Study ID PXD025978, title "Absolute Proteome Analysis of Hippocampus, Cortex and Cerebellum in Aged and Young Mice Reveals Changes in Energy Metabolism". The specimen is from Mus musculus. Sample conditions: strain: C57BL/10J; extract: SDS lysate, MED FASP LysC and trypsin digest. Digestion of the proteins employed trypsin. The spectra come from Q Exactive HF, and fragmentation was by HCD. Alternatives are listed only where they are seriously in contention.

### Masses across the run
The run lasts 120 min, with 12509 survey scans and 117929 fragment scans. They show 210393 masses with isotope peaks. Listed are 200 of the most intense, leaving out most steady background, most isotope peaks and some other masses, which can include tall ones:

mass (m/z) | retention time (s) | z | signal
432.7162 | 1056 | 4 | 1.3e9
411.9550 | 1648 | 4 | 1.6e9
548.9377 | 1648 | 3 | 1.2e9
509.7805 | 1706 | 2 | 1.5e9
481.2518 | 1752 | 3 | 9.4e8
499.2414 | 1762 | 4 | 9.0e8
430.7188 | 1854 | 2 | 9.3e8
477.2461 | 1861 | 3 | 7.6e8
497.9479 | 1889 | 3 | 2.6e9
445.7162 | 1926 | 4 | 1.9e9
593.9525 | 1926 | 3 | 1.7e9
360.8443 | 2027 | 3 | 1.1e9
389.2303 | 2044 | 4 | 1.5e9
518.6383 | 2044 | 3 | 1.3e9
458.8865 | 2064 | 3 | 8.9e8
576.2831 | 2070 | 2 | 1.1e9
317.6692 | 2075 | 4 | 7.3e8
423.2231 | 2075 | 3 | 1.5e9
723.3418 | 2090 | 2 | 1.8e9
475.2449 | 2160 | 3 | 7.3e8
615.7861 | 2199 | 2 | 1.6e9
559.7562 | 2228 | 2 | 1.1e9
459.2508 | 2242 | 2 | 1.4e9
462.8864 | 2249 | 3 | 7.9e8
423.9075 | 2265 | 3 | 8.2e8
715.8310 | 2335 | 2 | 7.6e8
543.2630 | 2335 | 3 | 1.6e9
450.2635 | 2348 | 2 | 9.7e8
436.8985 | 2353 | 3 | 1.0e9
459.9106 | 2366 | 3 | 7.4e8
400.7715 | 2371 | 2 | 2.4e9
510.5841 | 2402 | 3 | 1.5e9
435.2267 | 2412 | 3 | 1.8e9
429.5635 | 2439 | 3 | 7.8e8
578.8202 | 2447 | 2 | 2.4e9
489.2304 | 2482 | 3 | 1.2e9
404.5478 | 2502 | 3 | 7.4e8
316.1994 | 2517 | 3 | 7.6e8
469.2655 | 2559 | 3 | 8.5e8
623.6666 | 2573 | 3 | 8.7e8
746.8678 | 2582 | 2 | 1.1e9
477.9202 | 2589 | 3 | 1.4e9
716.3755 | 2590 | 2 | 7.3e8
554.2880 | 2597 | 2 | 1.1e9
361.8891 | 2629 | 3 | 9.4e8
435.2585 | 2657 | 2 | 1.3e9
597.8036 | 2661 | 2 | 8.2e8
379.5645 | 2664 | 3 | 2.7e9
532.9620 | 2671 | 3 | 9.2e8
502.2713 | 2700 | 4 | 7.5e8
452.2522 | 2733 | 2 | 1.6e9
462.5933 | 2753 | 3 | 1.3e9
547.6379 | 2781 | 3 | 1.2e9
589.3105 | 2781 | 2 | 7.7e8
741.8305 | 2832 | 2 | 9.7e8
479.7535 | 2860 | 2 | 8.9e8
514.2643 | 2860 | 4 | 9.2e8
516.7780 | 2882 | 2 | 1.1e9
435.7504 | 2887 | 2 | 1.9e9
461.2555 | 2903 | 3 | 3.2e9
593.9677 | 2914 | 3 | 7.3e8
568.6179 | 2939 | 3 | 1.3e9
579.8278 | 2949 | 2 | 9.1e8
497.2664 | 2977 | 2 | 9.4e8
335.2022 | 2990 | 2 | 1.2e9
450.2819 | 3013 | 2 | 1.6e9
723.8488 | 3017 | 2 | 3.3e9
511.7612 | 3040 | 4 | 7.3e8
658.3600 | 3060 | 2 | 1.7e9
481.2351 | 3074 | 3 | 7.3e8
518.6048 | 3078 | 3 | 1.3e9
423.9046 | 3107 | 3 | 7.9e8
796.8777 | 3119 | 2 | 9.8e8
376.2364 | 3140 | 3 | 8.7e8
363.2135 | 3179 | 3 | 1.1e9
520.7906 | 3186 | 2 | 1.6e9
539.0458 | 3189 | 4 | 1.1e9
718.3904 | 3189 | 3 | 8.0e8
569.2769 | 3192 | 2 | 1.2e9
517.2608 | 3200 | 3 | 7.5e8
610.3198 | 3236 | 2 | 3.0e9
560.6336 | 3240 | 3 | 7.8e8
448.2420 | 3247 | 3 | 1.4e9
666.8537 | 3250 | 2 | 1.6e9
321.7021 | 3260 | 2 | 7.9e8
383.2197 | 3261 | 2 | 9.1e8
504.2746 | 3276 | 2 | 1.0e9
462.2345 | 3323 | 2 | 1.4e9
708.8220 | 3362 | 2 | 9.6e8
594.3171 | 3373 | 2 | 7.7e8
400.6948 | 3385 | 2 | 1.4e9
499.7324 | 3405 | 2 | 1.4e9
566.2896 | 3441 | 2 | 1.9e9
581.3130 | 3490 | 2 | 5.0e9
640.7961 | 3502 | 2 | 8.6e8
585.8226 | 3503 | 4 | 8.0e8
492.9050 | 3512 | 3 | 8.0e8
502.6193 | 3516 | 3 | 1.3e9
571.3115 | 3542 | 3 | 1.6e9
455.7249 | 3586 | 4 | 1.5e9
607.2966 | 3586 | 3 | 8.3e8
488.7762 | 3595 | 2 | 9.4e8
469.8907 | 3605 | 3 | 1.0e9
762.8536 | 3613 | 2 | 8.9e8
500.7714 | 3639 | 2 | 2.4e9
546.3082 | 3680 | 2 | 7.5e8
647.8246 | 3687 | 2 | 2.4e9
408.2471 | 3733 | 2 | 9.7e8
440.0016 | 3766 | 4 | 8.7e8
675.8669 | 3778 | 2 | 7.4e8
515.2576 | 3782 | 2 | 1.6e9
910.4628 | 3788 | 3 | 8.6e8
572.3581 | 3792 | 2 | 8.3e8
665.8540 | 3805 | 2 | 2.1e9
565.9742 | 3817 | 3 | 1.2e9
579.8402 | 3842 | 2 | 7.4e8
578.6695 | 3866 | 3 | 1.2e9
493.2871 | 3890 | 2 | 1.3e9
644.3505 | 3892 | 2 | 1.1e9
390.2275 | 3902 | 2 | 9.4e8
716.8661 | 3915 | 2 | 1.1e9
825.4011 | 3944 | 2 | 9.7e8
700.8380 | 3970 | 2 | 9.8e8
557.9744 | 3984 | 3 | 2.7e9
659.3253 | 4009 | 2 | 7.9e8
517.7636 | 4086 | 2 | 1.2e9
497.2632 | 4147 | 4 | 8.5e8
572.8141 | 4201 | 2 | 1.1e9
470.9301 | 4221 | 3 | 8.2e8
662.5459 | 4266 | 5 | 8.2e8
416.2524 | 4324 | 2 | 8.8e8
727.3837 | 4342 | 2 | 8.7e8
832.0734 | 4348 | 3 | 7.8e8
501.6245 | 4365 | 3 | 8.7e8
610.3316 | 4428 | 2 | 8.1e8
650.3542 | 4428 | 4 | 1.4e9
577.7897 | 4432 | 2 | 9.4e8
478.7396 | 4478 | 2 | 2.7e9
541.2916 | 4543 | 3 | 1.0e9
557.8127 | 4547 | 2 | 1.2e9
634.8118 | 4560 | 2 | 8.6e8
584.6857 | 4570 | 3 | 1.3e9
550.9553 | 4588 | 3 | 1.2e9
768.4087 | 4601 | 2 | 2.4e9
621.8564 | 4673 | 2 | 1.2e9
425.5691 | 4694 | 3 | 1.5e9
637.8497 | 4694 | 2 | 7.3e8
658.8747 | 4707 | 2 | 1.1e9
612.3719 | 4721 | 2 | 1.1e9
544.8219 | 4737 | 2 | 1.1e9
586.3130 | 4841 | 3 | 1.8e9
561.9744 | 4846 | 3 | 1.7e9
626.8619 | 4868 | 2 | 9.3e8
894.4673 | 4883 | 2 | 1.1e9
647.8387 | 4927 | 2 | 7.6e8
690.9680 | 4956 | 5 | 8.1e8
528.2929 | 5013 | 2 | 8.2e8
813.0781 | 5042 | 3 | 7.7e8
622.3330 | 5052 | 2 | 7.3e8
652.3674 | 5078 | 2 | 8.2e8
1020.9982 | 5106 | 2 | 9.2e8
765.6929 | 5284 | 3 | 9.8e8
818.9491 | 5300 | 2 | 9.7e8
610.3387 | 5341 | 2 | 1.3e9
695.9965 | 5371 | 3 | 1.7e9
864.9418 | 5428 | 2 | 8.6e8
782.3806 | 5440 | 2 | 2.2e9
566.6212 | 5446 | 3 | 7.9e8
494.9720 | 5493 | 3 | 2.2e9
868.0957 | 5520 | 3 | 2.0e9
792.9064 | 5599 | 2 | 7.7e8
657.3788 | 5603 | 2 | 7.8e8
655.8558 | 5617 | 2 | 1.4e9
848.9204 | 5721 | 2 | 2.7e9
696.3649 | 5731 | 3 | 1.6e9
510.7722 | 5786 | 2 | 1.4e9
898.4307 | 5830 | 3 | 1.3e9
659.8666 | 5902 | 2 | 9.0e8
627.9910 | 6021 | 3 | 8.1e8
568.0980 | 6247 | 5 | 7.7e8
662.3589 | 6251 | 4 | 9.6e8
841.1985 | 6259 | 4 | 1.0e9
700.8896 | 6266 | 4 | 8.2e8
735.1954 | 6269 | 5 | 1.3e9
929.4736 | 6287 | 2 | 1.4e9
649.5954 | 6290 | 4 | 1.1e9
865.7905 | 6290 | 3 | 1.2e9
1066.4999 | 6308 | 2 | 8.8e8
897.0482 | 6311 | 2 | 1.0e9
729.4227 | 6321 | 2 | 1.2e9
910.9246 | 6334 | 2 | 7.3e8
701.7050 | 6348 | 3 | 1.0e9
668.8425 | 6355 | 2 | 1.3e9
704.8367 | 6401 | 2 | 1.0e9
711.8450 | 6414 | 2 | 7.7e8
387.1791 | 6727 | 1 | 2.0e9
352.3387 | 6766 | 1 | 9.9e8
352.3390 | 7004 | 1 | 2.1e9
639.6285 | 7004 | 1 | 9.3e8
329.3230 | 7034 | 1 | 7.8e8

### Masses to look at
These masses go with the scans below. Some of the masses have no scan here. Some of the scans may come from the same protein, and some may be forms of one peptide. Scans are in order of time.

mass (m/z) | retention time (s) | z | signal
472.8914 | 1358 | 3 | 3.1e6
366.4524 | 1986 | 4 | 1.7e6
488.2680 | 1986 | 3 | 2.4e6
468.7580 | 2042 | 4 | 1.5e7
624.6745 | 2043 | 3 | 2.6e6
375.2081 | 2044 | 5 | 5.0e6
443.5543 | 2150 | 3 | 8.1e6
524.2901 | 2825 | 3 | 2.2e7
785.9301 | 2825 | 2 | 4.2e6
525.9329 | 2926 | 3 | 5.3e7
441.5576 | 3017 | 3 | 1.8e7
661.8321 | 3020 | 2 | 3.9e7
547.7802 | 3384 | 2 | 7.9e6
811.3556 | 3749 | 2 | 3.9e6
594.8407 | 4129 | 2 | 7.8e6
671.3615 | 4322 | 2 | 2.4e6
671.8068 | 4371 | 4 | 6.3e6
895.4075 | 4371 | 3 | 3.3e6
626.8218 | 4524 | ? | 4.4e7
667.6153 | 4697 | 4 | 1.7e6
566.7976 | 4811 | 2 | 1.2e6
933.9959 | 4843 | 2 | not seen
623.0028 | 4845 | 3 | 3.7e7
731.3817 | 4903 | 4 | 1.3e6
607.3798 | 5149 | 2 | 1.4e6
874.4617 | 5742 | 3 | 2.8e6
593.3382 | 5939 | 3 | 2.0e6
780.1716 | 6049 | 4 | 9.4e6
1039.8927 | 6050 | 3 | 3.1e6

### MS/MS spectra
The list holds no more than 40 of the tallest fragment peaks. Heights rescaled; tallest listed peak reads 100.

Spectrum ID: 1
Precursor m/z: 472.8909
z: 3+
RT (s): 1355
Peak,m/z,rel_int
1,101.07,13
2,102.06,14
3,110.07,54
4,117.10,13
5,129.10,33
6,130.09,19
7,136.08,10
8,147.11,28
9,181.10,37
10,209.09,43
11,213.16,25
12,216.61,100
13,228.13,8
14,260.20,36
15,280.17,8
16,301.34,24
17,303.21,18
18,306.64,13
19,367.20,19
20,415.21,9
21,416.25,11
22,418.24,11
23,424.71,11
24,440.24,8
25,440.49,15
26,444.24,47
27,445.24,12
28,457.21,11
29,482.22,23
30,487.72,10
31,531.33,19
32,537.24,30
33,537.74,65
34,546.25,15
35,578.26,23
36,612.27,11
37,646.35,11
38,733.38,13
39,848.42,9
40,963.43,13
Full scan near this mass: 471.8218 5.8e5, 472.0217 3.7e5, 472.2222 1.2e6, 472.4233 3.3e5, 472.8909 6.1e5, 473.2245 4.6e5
Putative IDs:
- EPVQDDSDLDRK (0.99)
Protein: Cytoplasmic dynein 1 intermediate chain 1 (Dync1i1, O88485)
Identified fragments: 101.07 immonium Q | 102.06 a1 | 129.10 y1-H2O | 130.09 y1-NH3 | 147.11 y1 | 209.09 b2-H2O | 228.13 int VQ | 303.21 y2 | 367.20 y6++ | 418.24 y3 | 424.71 y7++ | 482.22 y8++ | 531.33 y4 | 537.24 y9-H2O++ | 537.74 y9-NH3++ | 546.25 y9++ | 646.35 y5 | 733.38 y6 | 848.42 y7 | 963.43 y8

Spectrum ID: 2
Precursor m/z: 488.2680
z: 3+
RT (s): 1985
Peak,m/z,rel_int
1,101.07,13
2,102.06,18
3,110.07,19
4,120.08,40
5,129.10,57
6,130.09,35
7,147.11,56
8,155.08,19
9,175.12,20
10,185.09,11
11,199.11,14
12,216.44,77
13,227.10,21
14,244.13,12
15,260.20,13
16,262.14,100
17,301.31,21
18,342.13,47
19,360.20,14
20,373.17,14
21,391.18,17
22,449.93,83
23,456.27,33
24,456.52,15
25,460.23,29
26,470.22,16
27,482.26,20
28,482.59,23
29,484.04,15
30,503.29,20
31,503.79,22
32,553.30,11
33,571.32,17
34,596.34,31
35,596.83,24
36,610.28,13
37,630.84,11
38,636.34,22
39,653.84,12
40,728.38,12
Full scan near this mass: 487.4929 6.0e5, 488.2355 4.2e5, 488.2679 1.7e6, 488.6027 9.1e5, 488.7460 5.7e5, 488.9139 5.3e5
Putative IDs:
- DRSVLFSNRAAAR (0.90)
Protein: Tetratricopeptide repeat protein 1 (Ttc1, Q91Z38)
Identified fragments: 120.08 immonium F | 175.12 y1 | 449.93 y12+++ | 460.23 b8++ | 482.26 parent-H2O+++ | 482.59 parent-NH3+++ | 503.29 y9++ | 503.79 y9++ M+1 | 571.32 b5 | 596.34 y11++ | 636.34 b12-NH3++ | 728.38 y7-NH3

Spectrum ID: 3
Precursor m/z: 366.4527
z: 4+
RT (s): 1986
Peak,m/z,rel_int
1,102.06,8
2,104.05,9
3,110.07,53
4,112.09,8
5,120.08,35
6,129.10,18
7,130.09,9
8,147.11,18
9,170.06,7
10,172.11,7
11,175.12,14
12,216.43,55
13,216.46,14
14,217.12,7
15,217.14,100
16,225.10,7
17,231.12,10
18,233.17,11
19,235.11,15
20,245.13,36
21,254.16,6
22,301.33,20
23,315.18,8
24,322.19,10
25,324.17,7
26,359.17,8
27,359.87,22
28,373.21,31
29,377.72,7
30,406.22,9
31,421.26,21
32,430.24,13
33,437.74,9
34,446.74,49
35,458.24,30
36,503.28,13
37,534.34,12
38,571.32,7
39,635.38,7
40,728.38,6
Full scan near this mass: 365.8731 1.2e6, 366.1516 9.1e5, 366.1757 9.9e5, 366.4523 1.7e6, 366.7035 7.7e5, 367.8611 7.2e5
The same neutral mass as scan 2, at another charge and at about the same time. Recurring here: scan 2's b5, y1 and y9++.
Putative IDs:
- DRSVLFSNRAAAR (0.90)
Protein: Tetratricopeptide repeat protein 1 (Ttc1, Q91Z38)
Identified fragments: 112.09 immonium R-NH3 | 120.08 immonium F | 175.12 y1 | 359.17 b3 | 373.21 y7++ | 430.24 a4 | 437.74 y8-H2O++ | 446.74 y8++ | 458.24 b4 | 503.28 y9++ | 571.32 b5 | 728.38 y7-NH3

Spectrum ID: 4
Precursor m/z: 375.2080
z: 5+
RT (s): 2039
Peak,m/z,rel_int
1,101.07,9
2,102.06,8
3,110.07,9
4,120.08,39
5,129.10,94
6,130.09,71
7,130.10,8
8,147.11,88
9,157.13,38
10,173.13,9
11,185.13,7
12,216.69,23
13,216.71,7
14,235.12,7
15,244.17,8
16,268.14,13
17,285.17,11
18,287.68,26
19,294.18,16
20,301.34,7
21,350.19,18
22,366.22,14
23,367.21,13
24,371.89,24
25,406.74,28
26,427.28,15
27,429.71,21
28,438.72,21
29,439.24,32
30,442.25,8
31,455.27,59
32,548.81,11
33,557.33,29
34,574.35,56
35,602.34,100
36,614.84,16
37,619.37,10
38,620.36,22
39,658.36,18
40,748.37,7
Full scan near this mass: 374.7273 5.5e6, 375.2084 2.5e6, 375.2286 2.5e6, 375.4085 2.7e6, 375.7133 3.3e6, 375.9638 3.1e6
Putative IDs:
- ERVEPHQLAIDRPSPK (0.90)
Protein: Alpha-tubulin N-acetyltransferase 1 (Atat1, Q8K341)
Identified fragments: 101.07 immonium Q | 102.06 a1 | 110.07 immonium H | 129.10 y1-H2O | 130.09 y1-NH3 | 130.10 y1-H2O M+1 | 147.11 y1 | 244.17 y2 | 268.14 b2-H2O | 350.19 y6++ | 367.21 b3-H2O | 406.74 y7++ | 429.71 b7-H2O++ | 438.72 b7++ | 442.25 y8++ | 748.37 b6

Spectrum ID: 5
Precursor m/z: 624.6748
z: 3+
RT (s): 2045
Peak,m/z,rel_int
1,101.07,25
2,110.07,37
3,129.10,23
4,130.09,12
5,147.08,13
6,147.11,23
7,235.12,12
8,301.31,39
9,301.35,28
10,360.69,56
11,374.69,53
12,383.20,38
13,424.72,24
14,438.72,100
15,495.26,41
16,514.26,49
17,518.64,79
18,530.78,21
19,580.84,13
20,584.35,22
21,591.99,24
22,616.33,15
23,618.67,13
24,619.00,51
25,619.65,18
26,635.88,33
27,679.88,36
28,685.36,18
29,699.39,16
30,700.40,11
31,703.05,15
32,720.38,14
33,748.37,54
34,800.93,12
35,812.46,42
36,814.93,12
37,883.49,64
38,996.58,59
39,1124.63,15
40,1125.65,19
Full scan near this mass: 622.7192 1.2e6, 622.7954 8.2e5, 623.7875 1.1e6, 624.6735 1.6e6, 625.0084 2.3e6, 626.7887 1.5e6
The same neutral mass as scan 4, at another charge and at about the same time. Shared peaks include scan 4's b6, b7++ and y1.
Putative IDs:
- ERVEPHQLAIDRPSPK (0.99)
Protein: Alpha-tubulin N-acetyltransferase 1 (Atat1, Q8K341)
Identified fragments: 101.07 immonium Q | 110.07 immonium H | 129.10 y1-H2O | 130.09 y1-NH3 | 147.11 y1 | 235.12 int PH | 374.69 b6++ | 438.72 b7++ | 495.26 b8++ | 514.26 b4 | 530.78 b9++ | 584.35 y5 | 618.67 parent-H2O+++ | 619.00 parent-NH3+++ | 679.88 y12++ | 699.39 y6 | 720.38 a6 | 748.37 b6 | 812.46 y7 | 814.93 b14++ | 883.49 y8 | 996.58 y9 | 1124.63 y10

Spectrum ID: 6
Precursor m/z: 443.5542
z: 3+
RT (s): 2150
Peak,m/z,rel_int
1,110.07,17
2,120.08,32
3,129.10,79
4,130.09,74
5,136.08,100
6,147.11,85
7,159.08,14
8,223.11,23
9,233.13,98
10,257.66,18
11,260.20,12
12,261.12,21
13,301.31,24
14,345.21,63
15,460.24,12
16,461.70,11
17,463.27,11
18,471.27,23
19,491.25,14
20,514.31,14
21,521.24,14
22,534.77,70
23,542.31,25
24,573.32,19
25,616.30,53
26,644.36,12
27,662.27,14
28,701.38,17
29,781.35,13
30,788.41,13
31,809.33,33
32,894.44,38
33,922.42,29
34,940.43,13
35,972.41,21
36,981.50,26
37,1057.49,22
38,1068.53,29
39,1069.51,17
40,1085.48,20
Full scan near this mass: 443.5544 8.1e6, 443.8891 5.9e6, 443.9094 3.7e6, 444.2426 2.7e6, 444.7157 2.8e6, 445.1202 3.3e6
Putative IDs:
- PYSSSDREFLK (0.99)
Protein: Alpha-tubulin N-acetyltransferase 1 (Atat1, Q8K341)
Identified fragments: 120.08 immonium F | 129.10 y1-H2O | 130.09 y1-NH3 | 136.08 immonium Y | 147.11 y1 | 233.13 a2 | 260.20 y2 | 261.12 b2 | 461.70 b8++ | 491.25 y8++ | 534.77 y9++ | 616.30 y10++ | 981.50 y8 | 1068.53 y9

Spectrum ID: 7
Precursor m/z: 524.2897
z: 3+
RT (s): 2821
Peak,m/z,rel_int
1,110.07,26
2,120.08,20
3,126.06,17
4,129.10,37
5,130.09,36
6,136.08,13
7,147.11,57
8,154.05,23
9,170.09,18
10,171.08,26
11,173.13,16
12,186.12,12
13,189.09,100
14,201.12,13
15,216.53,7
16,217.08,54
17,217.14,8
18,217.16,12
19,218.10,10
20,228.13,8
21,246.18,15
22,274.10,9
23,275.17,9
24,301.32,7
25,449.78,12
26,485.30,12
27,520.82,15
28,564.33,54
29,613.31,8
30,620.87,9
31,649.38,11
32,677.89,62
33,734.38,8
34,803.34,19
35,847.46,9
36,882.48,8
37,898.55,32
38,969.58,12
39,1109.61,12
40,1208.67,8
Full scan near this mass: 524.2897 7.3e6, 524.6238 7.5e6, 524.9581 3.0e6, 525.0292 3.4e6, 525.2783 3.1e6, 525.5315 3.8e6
Putative IDs:
- SEGGLSAAPARAVSAVK (0.99)
Protein: AP-3 complex subunit sigma-2 (Ap3s2, Q8BSZ2)
Identified fragments: 129.10 y1-H2O | 130.09 y1-NH3 | 147.11 y1 | 173.13 int LS-CO | 189.09 a2 | 201.12 int LS | 217.08 b2 | 228.13 int GGL | 246.18 y2 | 274.10 b3 | 449.78 y9++ | 520.82 y11++ | 564.33 y12++ | 620.87 y13++ | 649.38 y14++ | 677.89 y15++ | 898.55 y9 | 969.58 y10

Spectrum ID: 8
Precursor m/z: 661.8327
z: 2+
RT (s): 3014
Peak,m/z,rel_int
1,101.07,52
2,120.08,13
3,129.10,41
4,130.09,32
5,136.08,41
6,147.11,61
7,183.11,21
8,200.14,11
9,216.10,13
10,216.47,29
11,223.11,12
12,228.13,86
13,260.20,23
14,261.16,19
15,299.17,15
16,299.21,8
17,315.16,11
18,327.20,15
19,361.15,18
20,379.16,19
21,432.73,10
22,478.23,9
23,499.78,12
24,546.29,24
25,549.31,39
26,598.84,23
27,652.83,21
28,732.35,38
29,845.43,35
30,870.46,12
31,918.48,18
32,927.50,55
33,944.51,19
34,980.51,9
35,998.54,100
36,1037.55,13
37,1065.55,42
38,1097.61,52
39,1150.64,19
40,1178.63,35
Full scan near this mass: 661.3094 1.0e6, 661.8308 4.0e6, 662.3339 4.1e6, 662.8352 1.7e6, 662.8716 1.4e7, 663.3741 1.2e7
Putative IDs:
- ETLDFREVGEK (0.60)
- AKDEQSAVSM[Oxidation]LK (0.10)
- another sequence or form (0.30)
Protein: RAB7A-interacting MON1-CCZ1 complex subunit 1 (Rimoc1, Q8BR90), if the peptide is right
Identified fragments, taking the likeliest candidate: 120.08 immonium F | 129.10 y1-H2O | 130.09 y1-NH3 | 147.11 y1 | 315.16 y3-H2O | 432.73 y7++ | 652.83 parent-H2O++

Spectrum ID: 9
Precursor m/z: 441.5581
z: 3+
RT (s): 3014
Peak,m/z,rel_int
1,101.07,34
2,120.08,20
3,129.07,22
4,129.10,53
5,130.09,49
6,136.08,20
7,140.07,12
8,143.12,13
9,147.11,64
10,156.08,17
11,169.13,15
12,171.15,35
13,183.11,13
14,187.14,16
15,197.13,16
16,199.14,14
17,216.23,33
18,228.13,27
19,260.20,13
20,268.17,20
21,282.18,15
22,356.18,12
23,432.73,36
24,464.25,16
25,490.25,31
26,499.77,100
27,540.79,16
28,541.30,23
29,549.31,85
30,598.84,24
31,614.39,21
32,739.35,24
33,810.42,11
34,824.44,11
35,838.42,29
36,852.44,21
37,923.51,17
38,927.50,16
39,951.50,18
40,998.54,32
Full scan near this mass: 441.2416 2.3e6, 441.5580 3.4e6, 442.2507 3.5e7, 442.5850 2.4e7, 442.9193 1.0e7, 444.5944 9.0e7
Putative IDs:
- ETLDFREVGEK (0.90)
Protein: RAB7A-interacting MON1-CCZ1 complex subunit 1 (Rimoc1, Q8BR90)
Identified fragments: 120.08 immonium F | 129.10 y1-H2O | 130.09 y1-NH3 | 147.11 y1 | 432.73 y7++ | 490.25 y8++

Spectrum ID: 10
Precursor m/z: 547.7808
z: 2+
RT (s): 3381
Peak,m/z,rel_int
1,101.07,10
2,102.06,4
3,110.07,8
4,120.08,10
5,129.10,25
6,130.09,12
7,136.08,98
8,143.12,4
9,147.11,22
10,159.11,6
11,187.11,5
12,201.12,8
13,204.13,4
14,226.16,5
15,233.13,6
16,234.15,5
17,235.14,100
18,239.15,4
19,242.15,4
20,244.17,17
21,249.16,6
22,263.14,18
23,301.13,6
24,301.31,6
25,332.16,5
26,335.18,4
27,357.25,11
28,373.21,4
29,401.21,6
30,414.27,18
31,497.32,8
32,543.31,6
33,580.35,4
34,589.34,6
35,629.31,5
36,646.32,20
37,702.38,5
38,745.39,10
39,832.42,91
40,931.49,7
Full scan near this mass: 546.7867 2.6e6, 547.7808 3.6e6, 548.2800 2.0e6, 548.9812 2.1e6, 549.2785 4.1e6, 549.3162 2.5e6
Putative IDs:
- YVSVCEGPLK (0.98)
Protein: RAB7A-interacting MON1-CCZ1 complex subunit 1 (Rimoc1, Q8BR90)
Identified fragments: 102.06 immonium E | 129.10 y1-H2O | 130.09 y1-NH3 | 136.08 immonium Y | 147.11 y1 | 159.11 int VS-CO | 187.11 int VS | 235.14 a2 | 263.14 b2 | 332.16 b3-H2O | 357.25 y3 | 414.27 y4 | 543.31 y5 | 646.32 y6 | 745.39 y7 | 832.42 y8 | 931.49 y9

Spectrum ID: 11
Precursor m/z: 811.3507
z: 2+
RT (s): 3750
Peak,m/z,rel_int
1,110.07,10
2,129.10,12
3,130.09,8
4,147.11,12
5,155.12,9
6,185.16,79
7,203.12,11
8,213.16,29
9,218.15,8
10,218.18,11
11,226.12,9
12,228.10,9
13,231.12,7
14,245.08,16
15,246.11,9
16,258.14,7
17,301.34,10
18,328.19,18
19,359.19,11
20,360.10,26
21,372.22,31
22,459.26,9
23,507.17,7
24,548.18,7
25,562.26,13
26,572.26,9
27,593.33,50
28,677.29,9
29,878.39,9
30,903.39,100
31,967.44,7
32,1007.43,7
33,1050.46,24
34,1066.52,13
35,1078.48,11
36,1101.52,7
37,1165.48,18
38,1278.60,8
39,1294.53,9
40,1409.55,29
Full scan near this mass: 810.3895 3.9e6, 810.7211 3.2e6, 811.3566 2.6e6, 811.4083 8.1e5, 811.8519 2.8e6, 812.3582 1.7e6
Putative IDs:
- LVDEDFPEDCSPQK (0.90)
Protein: RAB7A-interacting MON1-CCZ1 complex subunit 1 (Rimoc1, Q8BR90)
Identified fragments: 129.10 y1-H2O | 130.09 y1-NH3 | 147.11 y1 | 185.16 a2 | 213.16 b2 | 226.12 int PQ | 245.08 int DE | 258.14 y2-NH3 | 328.19 b3 | 360.10 int DED | 372.22 y3 | 459.26 y4 | 507.17 int DEDF | 562.26 y5 | 572.26 b5 | 677.29 y6 | 903.39 y8 | 1050.46 y9 | 1165.48 y10 | 1294.53 y11 | 1409.55 y12

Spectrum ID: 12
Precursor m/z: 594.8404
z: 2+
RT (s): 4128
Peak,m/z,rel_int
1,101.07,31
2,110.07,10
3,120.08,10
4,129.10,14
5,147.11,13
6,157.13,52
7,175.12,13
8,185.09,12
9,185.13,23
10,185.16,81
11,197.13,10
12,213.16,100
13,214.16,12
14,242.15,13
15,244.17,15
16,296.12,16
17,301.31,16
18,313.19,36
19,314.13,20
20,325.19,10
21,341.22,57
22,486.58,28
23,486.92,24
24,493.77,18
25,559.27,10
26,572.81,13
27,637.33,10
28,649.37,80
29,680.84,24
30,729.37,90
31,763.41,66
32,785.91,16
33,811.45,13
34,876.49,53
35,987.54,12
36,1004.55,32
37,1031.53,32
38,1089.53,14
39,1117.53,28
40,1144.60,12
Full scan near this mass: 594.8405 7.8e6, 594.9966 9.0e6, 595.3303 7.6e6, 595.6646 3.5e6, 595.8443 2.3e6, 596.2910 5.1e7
Putative IDs:
- AIQLNPTYIR (0.99)
Protein: Tetratricopeptide repeat protein 1 (Ttc1, Q91Z38)
Identified fragments: 101.07 immonium Q | 157.13 a2 | 175.12 y1 | 185.13 b2 | 313.19 b3 | 325.19 y5++ | 493.77 y8-H2O++ | 649.37 y5 | 763.41 y6 | 876.49 y7 | 1004.55 y8
Probably mixed in: LVIPSELGYGERGAPPK/3 at m/z 595.00, with 147.11 y1 | 213.16 b2 | 244.17 y2 | 341.22 y3 | 811.45 y8 | 1031.53 y10 | 1144.60 y11

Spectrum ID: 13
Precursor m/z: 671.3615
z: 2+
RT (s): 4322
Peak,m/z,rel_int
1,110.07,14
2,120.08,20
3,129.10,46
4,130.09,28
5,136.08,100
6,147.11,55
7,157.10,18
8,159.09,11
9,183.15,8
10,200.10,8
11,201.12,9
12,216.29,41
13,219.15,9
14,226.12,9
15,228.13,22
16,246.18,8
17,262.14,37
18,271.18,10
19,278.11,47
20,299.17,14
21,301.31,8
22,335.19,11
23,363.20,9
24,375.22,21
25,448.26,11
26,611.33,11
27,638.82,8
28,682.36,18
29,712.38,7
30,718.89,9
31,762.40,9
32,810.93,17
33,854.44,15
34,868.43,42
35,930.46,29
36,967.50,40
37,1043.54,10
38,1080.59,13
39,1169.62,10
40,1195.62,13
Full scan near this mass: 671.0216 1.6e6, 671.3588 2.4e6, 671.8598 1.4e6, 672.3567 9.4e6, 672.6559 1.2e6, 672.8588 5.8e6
Putative IDs:
- VGAAISMTYITSK (0.90)
Protein: Signal recognition particle receptor subunit alpha (Srpra, Q9DBG7)
Identified fragments: 129.10 a2 | 130.09 y1-NH3 | 136.08 immonium Y | 147.11 y1 | 157.10 b2 | 200.10 int GAA | 201.12 int IS | 228.13 b3 | 271.18 a4 | 299.17 b4 | 335.19 y3 | 712.38 y6 | 930.46 y8 | 1043.54 y9

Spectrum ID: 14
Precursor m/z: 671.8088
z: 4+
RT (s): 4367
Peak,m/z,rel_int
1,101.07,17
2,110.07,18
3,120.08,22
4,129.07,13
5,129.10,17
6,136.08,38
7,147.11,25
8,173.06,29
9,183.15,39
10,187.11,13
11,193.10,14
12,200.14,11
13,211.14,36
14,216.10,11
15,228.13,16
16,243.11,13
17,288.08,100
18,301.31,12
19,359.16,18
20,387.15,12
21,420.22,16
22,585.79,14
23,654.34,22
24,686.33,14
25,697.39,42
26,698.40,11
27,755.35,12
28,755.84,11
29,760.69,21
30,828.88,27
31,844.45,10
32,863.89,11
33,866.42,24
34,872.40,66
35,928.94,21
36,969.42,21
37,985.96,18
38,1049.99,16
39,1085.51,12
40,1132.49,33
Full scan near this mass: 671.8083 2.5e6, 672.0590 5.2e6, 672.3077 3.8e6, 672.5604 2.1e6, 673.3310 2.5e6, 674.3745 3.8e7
Putative IDs:
- DGDVQAGANLSFNRQFYDEHWSK (0.99)
Protein: Cytoplasmic dynein 1 intermediate chain 1 (Dync1i1, O88485)
Identified fragments: 101.07 immonium Q | 110.07 immonium H | 120.08 immonium F | 129.07 int AG | 129.10 y1-H2O | 136.08 immonium Y | 147.11 y1 | 173.06 b2 | 200.14 int VQ-CO | 228.13 int VQ | 243.11 int GAN | 288.08 b3 | 359.16 a4 | 387.15 b4 | 420.22 y3 | 686.33 y5 | 755.35 y11++ | 828.88 y12++ | 863.89 y13-NH3++ | 872.40 y13++ | 928.94 y14++ | 985.96 y15++ | 1049.99 y17++ | 1085.51 y18++

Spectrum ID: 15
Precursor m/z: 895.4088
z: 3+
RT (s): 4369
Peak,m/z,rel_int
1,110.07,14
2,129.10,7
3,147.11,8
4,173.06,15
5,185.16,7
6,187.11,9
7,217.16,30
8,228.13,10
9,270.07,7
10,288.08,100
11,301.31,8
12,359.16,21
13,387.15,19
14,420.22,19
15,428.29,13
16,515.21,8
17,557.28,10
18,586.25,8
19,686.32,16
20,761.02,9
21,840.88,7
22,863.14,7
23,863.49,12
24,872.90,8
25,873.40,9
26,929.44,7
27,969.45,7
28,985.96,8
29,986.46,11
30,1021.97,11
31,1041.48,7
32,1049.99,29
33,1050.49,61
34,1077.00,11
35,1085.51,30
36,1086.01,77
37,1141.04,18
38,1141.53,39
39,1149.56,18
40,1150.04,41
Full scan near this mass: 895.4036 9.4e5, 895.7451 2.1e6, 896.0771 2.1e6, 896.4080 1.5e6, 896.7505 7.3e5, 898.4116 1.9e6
The same neutral mass as scan 14, at another charge and at about the same time. The peaks in common include that scan's b3, b4, y1, y3, y5, y15++, y17++ and y18++.
Putative IDs:
- DGDVQAGANLSFNRQFYDEHWSK (0.90)
Protein: Cytoplasmic dynein 1 intermediate chain 1 (Dync1i1, O88485)
Identified fragments: 110.07 immonium H | 129.10 y1-H2O | 147.11 y1 | 173.06 b2 | 228.13 int VQ | 270.07 b3-H2O | 288.08 b3 | 359.16 a4 | 387.15 b4 | 420.22 y3 | 515.21 b5 | 557.28 y4 | 586.25 b6 | 686.32 y5 | 985.96 y15++ | 986.46 y15++ M+1 | 1041.48 y17-NH3++ | 1049.99 y17++ | 1050.49 y17++ M+1 | 1077.00 y18-NH3++ | 1085.51 y18++

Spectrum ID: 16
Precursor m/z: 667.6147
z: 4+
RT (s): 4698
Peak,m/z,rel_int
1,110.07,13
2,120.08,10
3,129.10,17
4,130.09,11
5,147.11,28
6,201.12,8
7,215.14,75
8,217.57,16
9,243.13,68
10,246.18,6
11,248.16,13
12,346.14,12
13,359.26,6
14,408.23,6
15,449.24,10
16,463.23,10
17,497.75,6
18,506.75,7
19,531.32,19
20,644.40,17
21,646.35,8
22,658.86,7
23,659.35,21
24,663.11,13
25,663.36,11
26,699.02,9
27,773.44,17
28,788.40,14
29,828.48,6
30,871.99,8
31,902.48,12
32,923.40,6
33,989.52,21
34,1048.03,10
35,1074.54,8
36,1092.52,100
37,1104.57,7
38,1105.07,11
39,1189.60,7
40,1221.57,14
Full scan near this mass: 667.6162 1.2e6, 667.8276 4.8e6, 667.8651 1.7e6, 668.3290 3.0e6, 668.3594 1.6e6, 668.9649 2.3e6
Putative IDs:
- FNRALADHSMAQTPRLIDGIVLTK (0.90)
Protein: Signal recognition particle receptor subunit alpha (Srpra, Q9DBG7)
Identified fragments: 110.07 immonium H | 120.08 immonium F | 129.10 y1-H2O | 130.09 y1-NH3 | 147.11 y1 | 248.16 y2 | 463.23 b8++ | 497.75 b9-H2O++ | 506.75 b9++ | 663.11 parent-H2O++++ | 663.36 parent-NH3++++ | 699.02 b19+++ | 788.40 b7 | 828.48 y15++ | 871.99 y16++ | 989.52 y18-NH3++ | 1048.03 b19++ | 1104.57 b20++ | 1105.07 b20++ M+1

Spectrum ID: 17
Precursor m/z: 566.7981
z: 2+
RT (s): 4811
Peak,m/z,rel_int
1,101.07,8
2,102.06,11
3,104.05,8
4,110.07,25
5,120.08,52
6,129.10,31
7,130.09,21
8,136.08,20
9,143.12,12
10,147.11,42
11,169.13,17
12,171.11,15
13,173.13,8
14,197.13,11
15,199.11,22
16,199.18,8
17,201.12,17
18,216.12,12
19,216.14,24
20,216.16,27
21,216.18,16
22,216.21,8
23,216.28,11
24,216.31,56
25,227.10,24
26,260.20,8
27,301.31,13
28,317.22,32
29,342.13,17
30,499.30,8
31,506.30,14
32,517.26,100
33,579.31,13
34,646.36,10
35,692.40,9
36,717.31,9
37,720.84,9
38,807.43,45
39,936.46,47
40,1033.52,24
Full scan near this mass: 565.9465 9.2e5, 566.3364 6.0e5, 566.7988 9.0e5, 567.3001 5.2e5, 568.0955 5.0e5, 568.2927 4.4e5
Putative IDs:
- VPEDLFN[Deamidated]GLK (0.98)
Protein: Tetratricopeptide repeat protein 1 (Ttc1, Q91Z38)
Identified fragments: 102.06 immonium E | 120.08 immonium F | 129.10 y1-H2O | 130.09 y1-NH3 | 143.12 int GL-CO | 147.11 y1 | 169.13 a2 | 171.11 int GL | 197.13 b2 | 199.11 int PE-CO | 227.10 int PE | 260.20 y2 | 317.22 y3 | 342.13 int PED | 517.26 y9++ | 579.31 y5 | 692.40 y6 | 717.31 int PEDLFN[Deamidated] | 807.43 y7 | 936.46 y8 | 1033.52 y9

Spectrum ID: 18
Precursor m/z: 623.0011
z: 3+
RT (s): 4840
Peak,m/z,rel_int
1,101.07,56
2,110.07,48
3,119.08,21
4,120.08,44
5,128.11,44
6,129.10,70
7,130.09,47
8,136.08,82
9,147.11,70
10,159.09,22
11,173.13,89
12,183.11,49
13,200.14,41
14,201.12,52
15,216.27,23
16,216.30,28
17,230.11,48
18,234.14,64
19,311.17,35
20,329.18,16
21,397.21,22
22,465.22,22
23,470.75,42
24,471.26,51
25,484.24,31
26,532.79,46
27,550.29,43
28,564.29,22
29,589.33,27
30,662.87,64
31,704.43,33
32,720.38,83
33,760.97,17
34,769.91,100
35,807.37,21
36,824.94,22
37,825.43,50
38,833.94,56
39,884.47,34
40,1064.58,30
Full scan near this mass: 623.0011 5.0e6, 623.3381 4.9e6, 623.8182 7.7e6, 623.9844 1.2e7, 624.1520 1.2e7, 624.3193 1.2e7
Putative IDs:
- VTQVDFLPREVVSYSK (0.99)
Protein: Cytoplasmic dynein 1 intermediate chain 1 (Dync1i1, O88485)
Identified fragments: 101.07 immonium Q | 120.08 immonium F | 129.10 y1-H2O | 130.09 y1-NH3 | 136.08 immonium Y | 147.11 y1 | 173.13 a2 | 183.11 b2-H2O | 201.12 b2 | 230.11 int TQ | 234.14 y2 | 311.17 b3-H2O | 329.18 b3 | 397.21 y3 | 484.24 y4 | 532.79 y9++ | 589.33 y10++ | 662.87 y11++ | 720.38 y12++ | 769.91 y13++ | 824.94 y14-H2O++ | 825.43 y14-NH3++ | 833.94 y14++ | 884.47 y15++ | 1064.58 y9

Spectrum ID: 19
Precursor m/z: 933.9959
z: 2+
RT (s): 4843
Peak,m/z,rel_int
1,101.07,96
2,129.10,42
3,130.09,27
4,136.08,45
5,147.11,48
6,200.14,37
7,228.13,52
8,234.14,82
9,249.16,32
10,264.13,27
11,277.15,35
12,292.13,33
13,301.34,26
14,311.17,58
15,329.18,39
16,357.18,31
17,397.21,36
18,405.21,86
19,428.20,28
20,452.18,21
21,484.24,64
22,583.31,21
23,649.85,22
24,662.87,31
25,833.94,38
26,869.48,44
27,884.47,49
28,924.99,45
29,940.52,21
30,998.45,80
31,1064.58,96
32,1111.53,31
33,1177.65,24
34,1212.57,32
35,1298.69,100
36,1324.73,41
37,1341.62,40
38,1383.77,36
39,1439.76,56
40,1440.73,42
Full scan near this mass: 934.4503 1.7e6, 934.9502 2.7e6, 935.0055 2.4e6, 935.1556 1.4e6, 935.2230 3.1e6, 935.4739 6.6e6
The same neutral mass as scan 18, at another charge and at about the same time. Recurring here: scan 18's y1, y2, y3, y4, y9, y11++, y14++ and y15++.
Putative IDs:
- VTQVDFLPREVVSYSK (0.90)
Protein: Cytoplasmic dynein 1 intermediate chain 1 (Dync1i1, O88485)
Identified fragments: 101.07 immonium Q | 129.10 y1-H2O | 130.09 y1-NH3 | 136.08 immonium Y | 147.11 y1 | 234.14 y2 | 311.17 b3-H2O | 329.18 b3 | 397.21 y3 | 484.24 y4 | 583.31 y5 | 662.87 y11++ | 833.94 y14++ | 884.47 y15++ | 924.99 parent-H2O++ | 1064.58 y9 | 1177.65 y10 | 1324.73 y11 | 1383.77 b12 | 1439.76 y12
Probably mixed in: NLEAVETLGSTSTICSDK/2 at m/z 934.45, with 228.13 b2 | 357.18 b3 | 452.18 y4 | 998.45 y10 | 1111.53 y11 | 1212.57 y12 | 1341.62 y13

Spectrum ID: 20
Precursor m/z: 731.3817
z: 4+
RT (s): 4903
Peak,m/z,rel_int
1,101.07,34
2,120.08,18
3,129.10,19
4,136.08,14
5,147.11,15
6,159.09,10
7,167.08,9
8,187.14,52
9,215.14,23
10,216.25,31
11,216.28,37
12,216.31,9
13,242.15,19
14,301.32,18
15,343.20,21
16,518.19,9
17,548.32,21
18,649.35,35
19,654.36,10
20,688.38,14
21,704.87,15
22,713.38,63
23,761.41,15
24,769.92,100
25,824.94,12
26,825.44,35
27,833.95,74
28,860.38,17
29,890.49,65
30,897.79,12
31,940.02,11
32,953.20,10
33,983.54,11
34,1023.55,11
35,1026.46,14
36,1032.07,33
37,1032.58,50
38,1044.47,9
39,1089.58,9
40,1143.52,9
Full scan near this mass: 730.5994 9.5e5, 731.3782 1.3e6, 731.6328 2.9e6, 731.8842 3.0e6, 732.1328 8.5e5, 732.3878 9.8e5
Putative IDs:
- TLQWDTDPSVLQLQSDSELGRRLHK (0.99)
Protein: Cytoplasmic dynein 1 intermediate chain 1 (Dync1i1, O88485)
Identified fragments: 101.07 immonium Q | 129.10 y1-H2O | 147.11 y1 | 159.09 immonium W | 187.14 a2 | 215.14 b2 | 242.15 int LQ | 343.20 b3 | 518.19 int WDTD | 548.32 y9++ | 649.35 y11++ | 688.38 y18+++ | 704.87 y12-NH3++ | 713.38 y12++ | 761.41 y13-NH3++ | 769.92 y13++ | 824.94 y14-H2O++ | 825.44 y14-NH3++ | 833.95 y14++ | 860.38 b7 | 890.49 y15++ | 940.02 y16++ | 983.54 y17++ | 1023.55 y18-NH3++ | 1032.07 y18++ | 1032.58 y18++ M+1 | 1044.47 b9 | 1089.58 y19++

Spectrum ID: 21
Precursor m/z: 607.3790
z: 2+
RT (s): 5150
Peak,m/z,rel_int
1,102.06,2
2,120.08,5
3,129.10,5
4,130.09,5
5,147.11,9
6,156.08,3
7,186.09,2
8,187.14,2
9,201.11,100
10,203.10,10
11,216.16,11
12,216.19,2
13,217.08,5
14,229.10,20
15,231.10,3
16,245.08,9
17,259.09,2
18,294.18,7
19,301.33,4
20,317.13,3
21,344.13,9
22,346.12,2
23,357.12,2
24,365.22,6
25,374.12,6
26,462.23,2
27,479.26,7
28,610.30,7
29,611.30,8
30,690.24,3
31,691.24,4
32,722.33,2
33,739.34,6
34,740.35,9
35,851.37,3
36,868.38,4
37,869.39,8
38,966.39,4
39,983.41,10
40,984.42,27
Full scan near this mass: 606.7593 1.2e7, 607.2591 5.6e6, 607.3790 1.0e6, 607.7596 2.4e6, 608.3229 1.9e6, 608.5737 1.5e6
Putative IDs:
- ITNSLVLNVIK (0.60)
- another sequence or form (0.40)
Protein: O-phosphoseryl-tRNA(Sec) selenium transferase (Sepsecs, Q6P6M7), if the peptide is right
Identified fragments: 129.10 y1-H2O | 130.09 y1-NH3 | 147.11 y1 | 187.14 a2

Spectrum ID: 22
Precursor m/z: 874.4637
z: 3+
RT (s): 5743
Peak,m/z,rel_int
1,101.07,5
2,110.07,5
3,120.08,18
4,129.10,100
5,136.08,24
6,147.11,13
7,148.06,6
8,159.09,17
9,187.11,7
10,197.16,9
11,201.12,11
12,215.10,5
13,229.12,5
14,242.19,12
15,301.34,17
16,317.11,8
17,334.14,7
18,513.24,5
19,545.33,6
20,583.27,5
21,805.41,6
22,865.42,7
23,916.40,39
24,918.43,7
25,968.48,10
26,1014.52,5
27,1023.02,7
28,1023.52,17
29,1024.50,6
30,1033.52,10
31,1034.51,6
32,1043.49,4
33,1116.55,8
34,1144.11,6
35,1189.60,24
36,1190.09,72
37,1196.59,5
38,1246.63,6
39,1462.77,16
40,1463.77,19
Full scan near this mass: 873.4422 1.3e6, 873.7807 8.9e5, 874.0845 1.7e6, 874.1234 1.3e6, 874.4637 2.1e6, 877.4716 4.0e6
Putative IDs: no peptide assigned

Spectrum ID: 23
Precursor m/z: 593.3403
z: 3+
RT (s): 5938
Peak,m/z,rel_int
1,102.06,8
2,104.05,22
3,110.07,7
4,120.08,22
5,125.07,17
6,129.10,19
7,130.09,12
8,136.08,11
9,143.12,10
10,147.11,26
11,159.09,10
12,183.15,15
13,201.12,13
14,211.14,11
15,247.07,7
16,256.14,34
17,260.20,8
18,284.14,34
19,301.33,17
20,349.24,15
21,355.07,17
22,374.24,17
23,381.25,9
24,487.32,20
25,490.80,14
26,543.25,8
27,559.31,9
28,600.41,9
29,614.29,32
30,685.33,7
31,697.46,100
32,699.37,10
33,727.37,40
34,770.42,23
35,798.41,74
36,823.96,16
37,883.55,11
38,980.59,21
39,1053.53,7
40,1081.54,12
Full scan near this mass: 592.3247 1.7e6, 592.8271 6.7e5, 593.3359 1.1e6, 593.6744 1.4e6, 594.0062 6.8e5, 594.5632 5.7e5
Putative IDs:
- ERQEALAPWPIIGLGK (0.90)
Protein: Transmembrane protein 245 (Tmem245, B1AZA5)
Identified fragments: 102.06 a1 | 129.10 y1-H2O | 130.09 y1-NH3 | 147.11 y1 | 159.09 immonium W | 183.15 int PI-CO | 211.14 int PI | 256.14 int PW-CO | 284.14 int PW | 349.24 y7++ | 374.24 y4 | 381.25 int PIIG | 487.32 y5 | 490.80 y9++ | 543.25 b4 | 600.41 y6 | 614.29 b5 | 697.46 y7 | 699.37 a6 | 727.37 b6 | 770.42 a7 | 798.41 b7 | 883.55 y8 | 980.59 y9 | 1081.54 b9

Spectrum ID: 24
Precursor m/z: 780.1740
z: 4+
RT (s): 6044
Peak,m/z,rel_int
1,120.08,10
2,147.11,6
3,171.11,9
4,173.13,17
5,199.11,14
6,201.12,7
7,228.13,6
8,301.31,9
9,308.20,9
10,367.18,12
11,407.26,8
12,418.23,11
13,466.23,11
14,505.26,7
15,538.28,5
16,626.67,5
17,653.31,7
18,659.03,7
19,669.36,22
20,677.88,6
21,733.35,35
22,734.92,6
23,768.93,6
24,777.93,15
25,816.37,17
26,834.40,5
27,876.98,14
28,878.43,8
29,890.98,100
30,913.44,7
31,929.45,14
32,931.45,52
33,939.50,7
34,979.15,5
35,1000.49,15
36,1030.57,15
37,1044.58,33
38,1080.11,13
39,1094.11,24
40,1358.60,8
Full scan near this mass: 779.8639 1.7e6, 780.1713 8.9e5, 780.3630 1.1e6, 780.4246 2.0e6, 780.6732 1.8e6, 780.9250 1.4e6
Putative IDs:
- RRETEALLQSIGISPEPPLVPTPMSPSSK (0.90)
Protein: Cytoplasmic dynein 1 intermediate chain 1 (Dync1i1, O88485)
Identified fragments: 147.11 y1 | 171.11 int IG | 173.13 int SI-CO | 199.11 int PT | 201.12 int SI | 308.20 int PPL | 367.18 y7++ | 407.26 int PPLV | 418.23 y4 | 466.23 y9++ | 505.26 y5 | 626.67 b17+++ | 659.03 b18+++ | 669.36 y13++ | 677.88 b12++ | 733.35 y7 | 768.93 b14-H2O++ | 777.93 b14++ | 834.40 y8 | 890.98 b16++ | 913.44 y9-H2O | 931.45 y9 | 1044.58 b19++ | 1094.11 b20++

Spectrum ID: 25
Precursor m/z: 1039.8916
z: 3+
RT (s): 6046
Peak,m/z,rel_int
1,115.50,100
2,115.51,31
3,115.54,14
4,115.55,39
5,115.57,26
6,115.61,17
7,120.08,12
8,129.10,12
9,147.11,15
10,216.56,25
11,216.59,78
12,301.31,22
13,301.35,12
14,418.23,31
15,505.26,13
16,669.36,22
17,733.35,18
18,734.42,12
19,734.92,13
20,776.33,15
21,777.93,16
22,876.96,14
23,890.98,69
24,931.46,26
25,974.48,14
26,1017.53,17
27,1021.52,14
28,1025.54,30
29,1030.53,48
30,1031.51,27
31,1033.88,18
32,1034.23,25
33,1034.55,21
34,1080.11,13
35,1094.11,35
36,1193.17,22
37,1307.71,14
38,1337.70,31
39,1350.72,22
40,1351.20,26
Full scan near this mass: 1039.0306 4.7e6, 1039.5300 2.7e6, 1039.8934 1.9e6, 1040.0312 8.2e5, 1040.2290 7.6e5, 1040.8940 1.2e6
The same neutral mass as scan 24, at another charge and at about the same time. Recurring here: that scan's b16++, b20++, y1, y4, y5, y7, y9 and y13++.
Putative IDs:
- RRETEALLQSIGISPEPPLVPTPMSPSSK (0.90)
Protein: Cytoplasmic dynein 1 intermediate chain 1 (Dync1i1, O88485)
Identified fragments: 129.10 y1-H2O | 147.11 y1 | 418.23 y4 | 505.26 y5 | 669.36 y13++ | 733.35 y7 | 734.42 b13++ | 734.92 b13++ M+1 | 777.93 b14++ | 890.98 b16++ | 931.46 y9 | 1030.53 y10 | 1094.11 b20++ | 1193.17 b22++ | 1337.70 y13 | 1350.72 b25++

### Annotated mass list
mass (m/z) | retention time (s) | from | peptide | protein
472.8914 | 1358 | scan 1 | EPVQDDSDLDRK | Dync1i1
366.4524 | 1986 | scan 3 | DRSVLFSNRAAAR | Ttc1
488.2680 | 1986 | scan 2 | DRSVLFSNRAAAR | Ttc1
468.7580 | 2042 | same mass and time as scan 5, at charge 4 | ERVEPHQLAIDRPSPK | Atat1
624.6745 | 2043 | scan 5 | ERVEPHQLAIDRPSPK | Atat1
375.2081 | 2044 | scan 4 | ERVEPHQLAIDRPSPK | Atat1
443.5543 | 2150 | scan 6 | PYSSSDREFLK | Atat1
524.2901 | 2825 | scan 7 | SEGGLSAAPARAVSAVK | Ap3s2
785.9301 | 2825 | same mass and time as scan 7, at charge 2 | SEGGLSAAPARAVSAVK | Ap3s2
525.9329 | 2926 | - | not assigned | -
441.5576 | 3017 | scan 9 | ETLDFREVGEK | Rimoc1
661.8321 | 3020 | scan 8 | ETLDFREVGEK (uncertain) | Rimoc1, if the peptide is right
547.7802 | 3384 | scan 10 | YVSVCEGPLK | Rimoc1
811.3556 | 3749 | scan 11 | LVDEDFPEDCSPQK | Rimoc1
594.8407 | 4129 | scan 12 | AIQLNPTYIR | Ttc1
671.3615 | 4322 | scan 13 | VGAAISMTYITSK | Srpra
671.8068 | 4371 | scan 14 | DGDVQAGANLSFNRQFYDEHWSK | Dync1i1
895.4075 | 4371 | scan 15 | DGDVQAGANLSFNRQFYDEHWSK | Dync1i1
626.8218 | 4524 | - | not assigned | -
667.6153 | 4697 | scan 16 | FNRALADHSMAQTPRLIDGIVLTK | Srpra
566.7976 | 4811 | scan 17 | VPEDLFN[Deamidated]GLK | Ttc1
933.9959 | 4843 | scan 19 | VTQVDFLPREVVSYSK | Dync1i1
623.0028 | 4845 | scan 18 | VTQVDFLPREVVSYSK | Dync1i1
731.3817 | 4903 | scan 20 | TLQWDTDPSVLQLQSDSELGRRLHK | Dync1i1
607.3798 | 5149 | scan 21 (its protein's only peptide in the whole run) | ITNSLVLNVIK (uncertain) | Sepsecs, if the peptide is right (rests on one peptide)
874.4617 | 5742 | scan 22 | not assigned | -
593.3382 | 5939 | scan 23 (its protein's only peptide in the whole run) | ERQEALAPWPIIGLGK | Tmem245 (rests on one peptide)
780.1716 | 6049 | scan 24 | RRETEALLQSIGISPEPPLVPTPMSPSSK | Dync1i1
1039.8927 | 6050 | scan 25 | RRETEALLQSIGISPEPPLVPTPMSPSSK | Dync1i1

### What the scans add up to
- Scans 1, 14, 15, 18, 19, 20, 24 and 25: 5 peptides of Cytoplasmic dynein 1 intermediate chain 1 (Dync1i1, O88485). These scans cover residues 44-84, 106-130, 136-151 and 247-269 of its 628 residues.
- Scans 2, 3, 12 and 17: 3 peptides of Tetratricopeptide repeat protein 1 (Ttc1, Q91Z38). These scans cover residues 10-19, 153-165 and 181-190 of its 292 residues.
- Scans 4, 5 and 6: 2 peptides of Alpha-tubulin N-acetyltransferase 1 (Atat1, Q8K341). These scans cover residues 147-162 and 234-244 of its 421 residues.
- Scans 9, 10 and 11: 3 peptides of RAB7A-interacting MON1-CCZ1 complex subunit 1 (Rimoc1, Q8BR90). These scans cover residues 82-95, 249-259 and 264-273 of its 294 residues. Scan 8 may belong here too.
- Scans 13 and 16: 2 peptides of Signal recognition particle receptor subunit alpha (Srpra, Q9DBG7). These scans cover residues 564-587 and 595-607 of its 636 residues.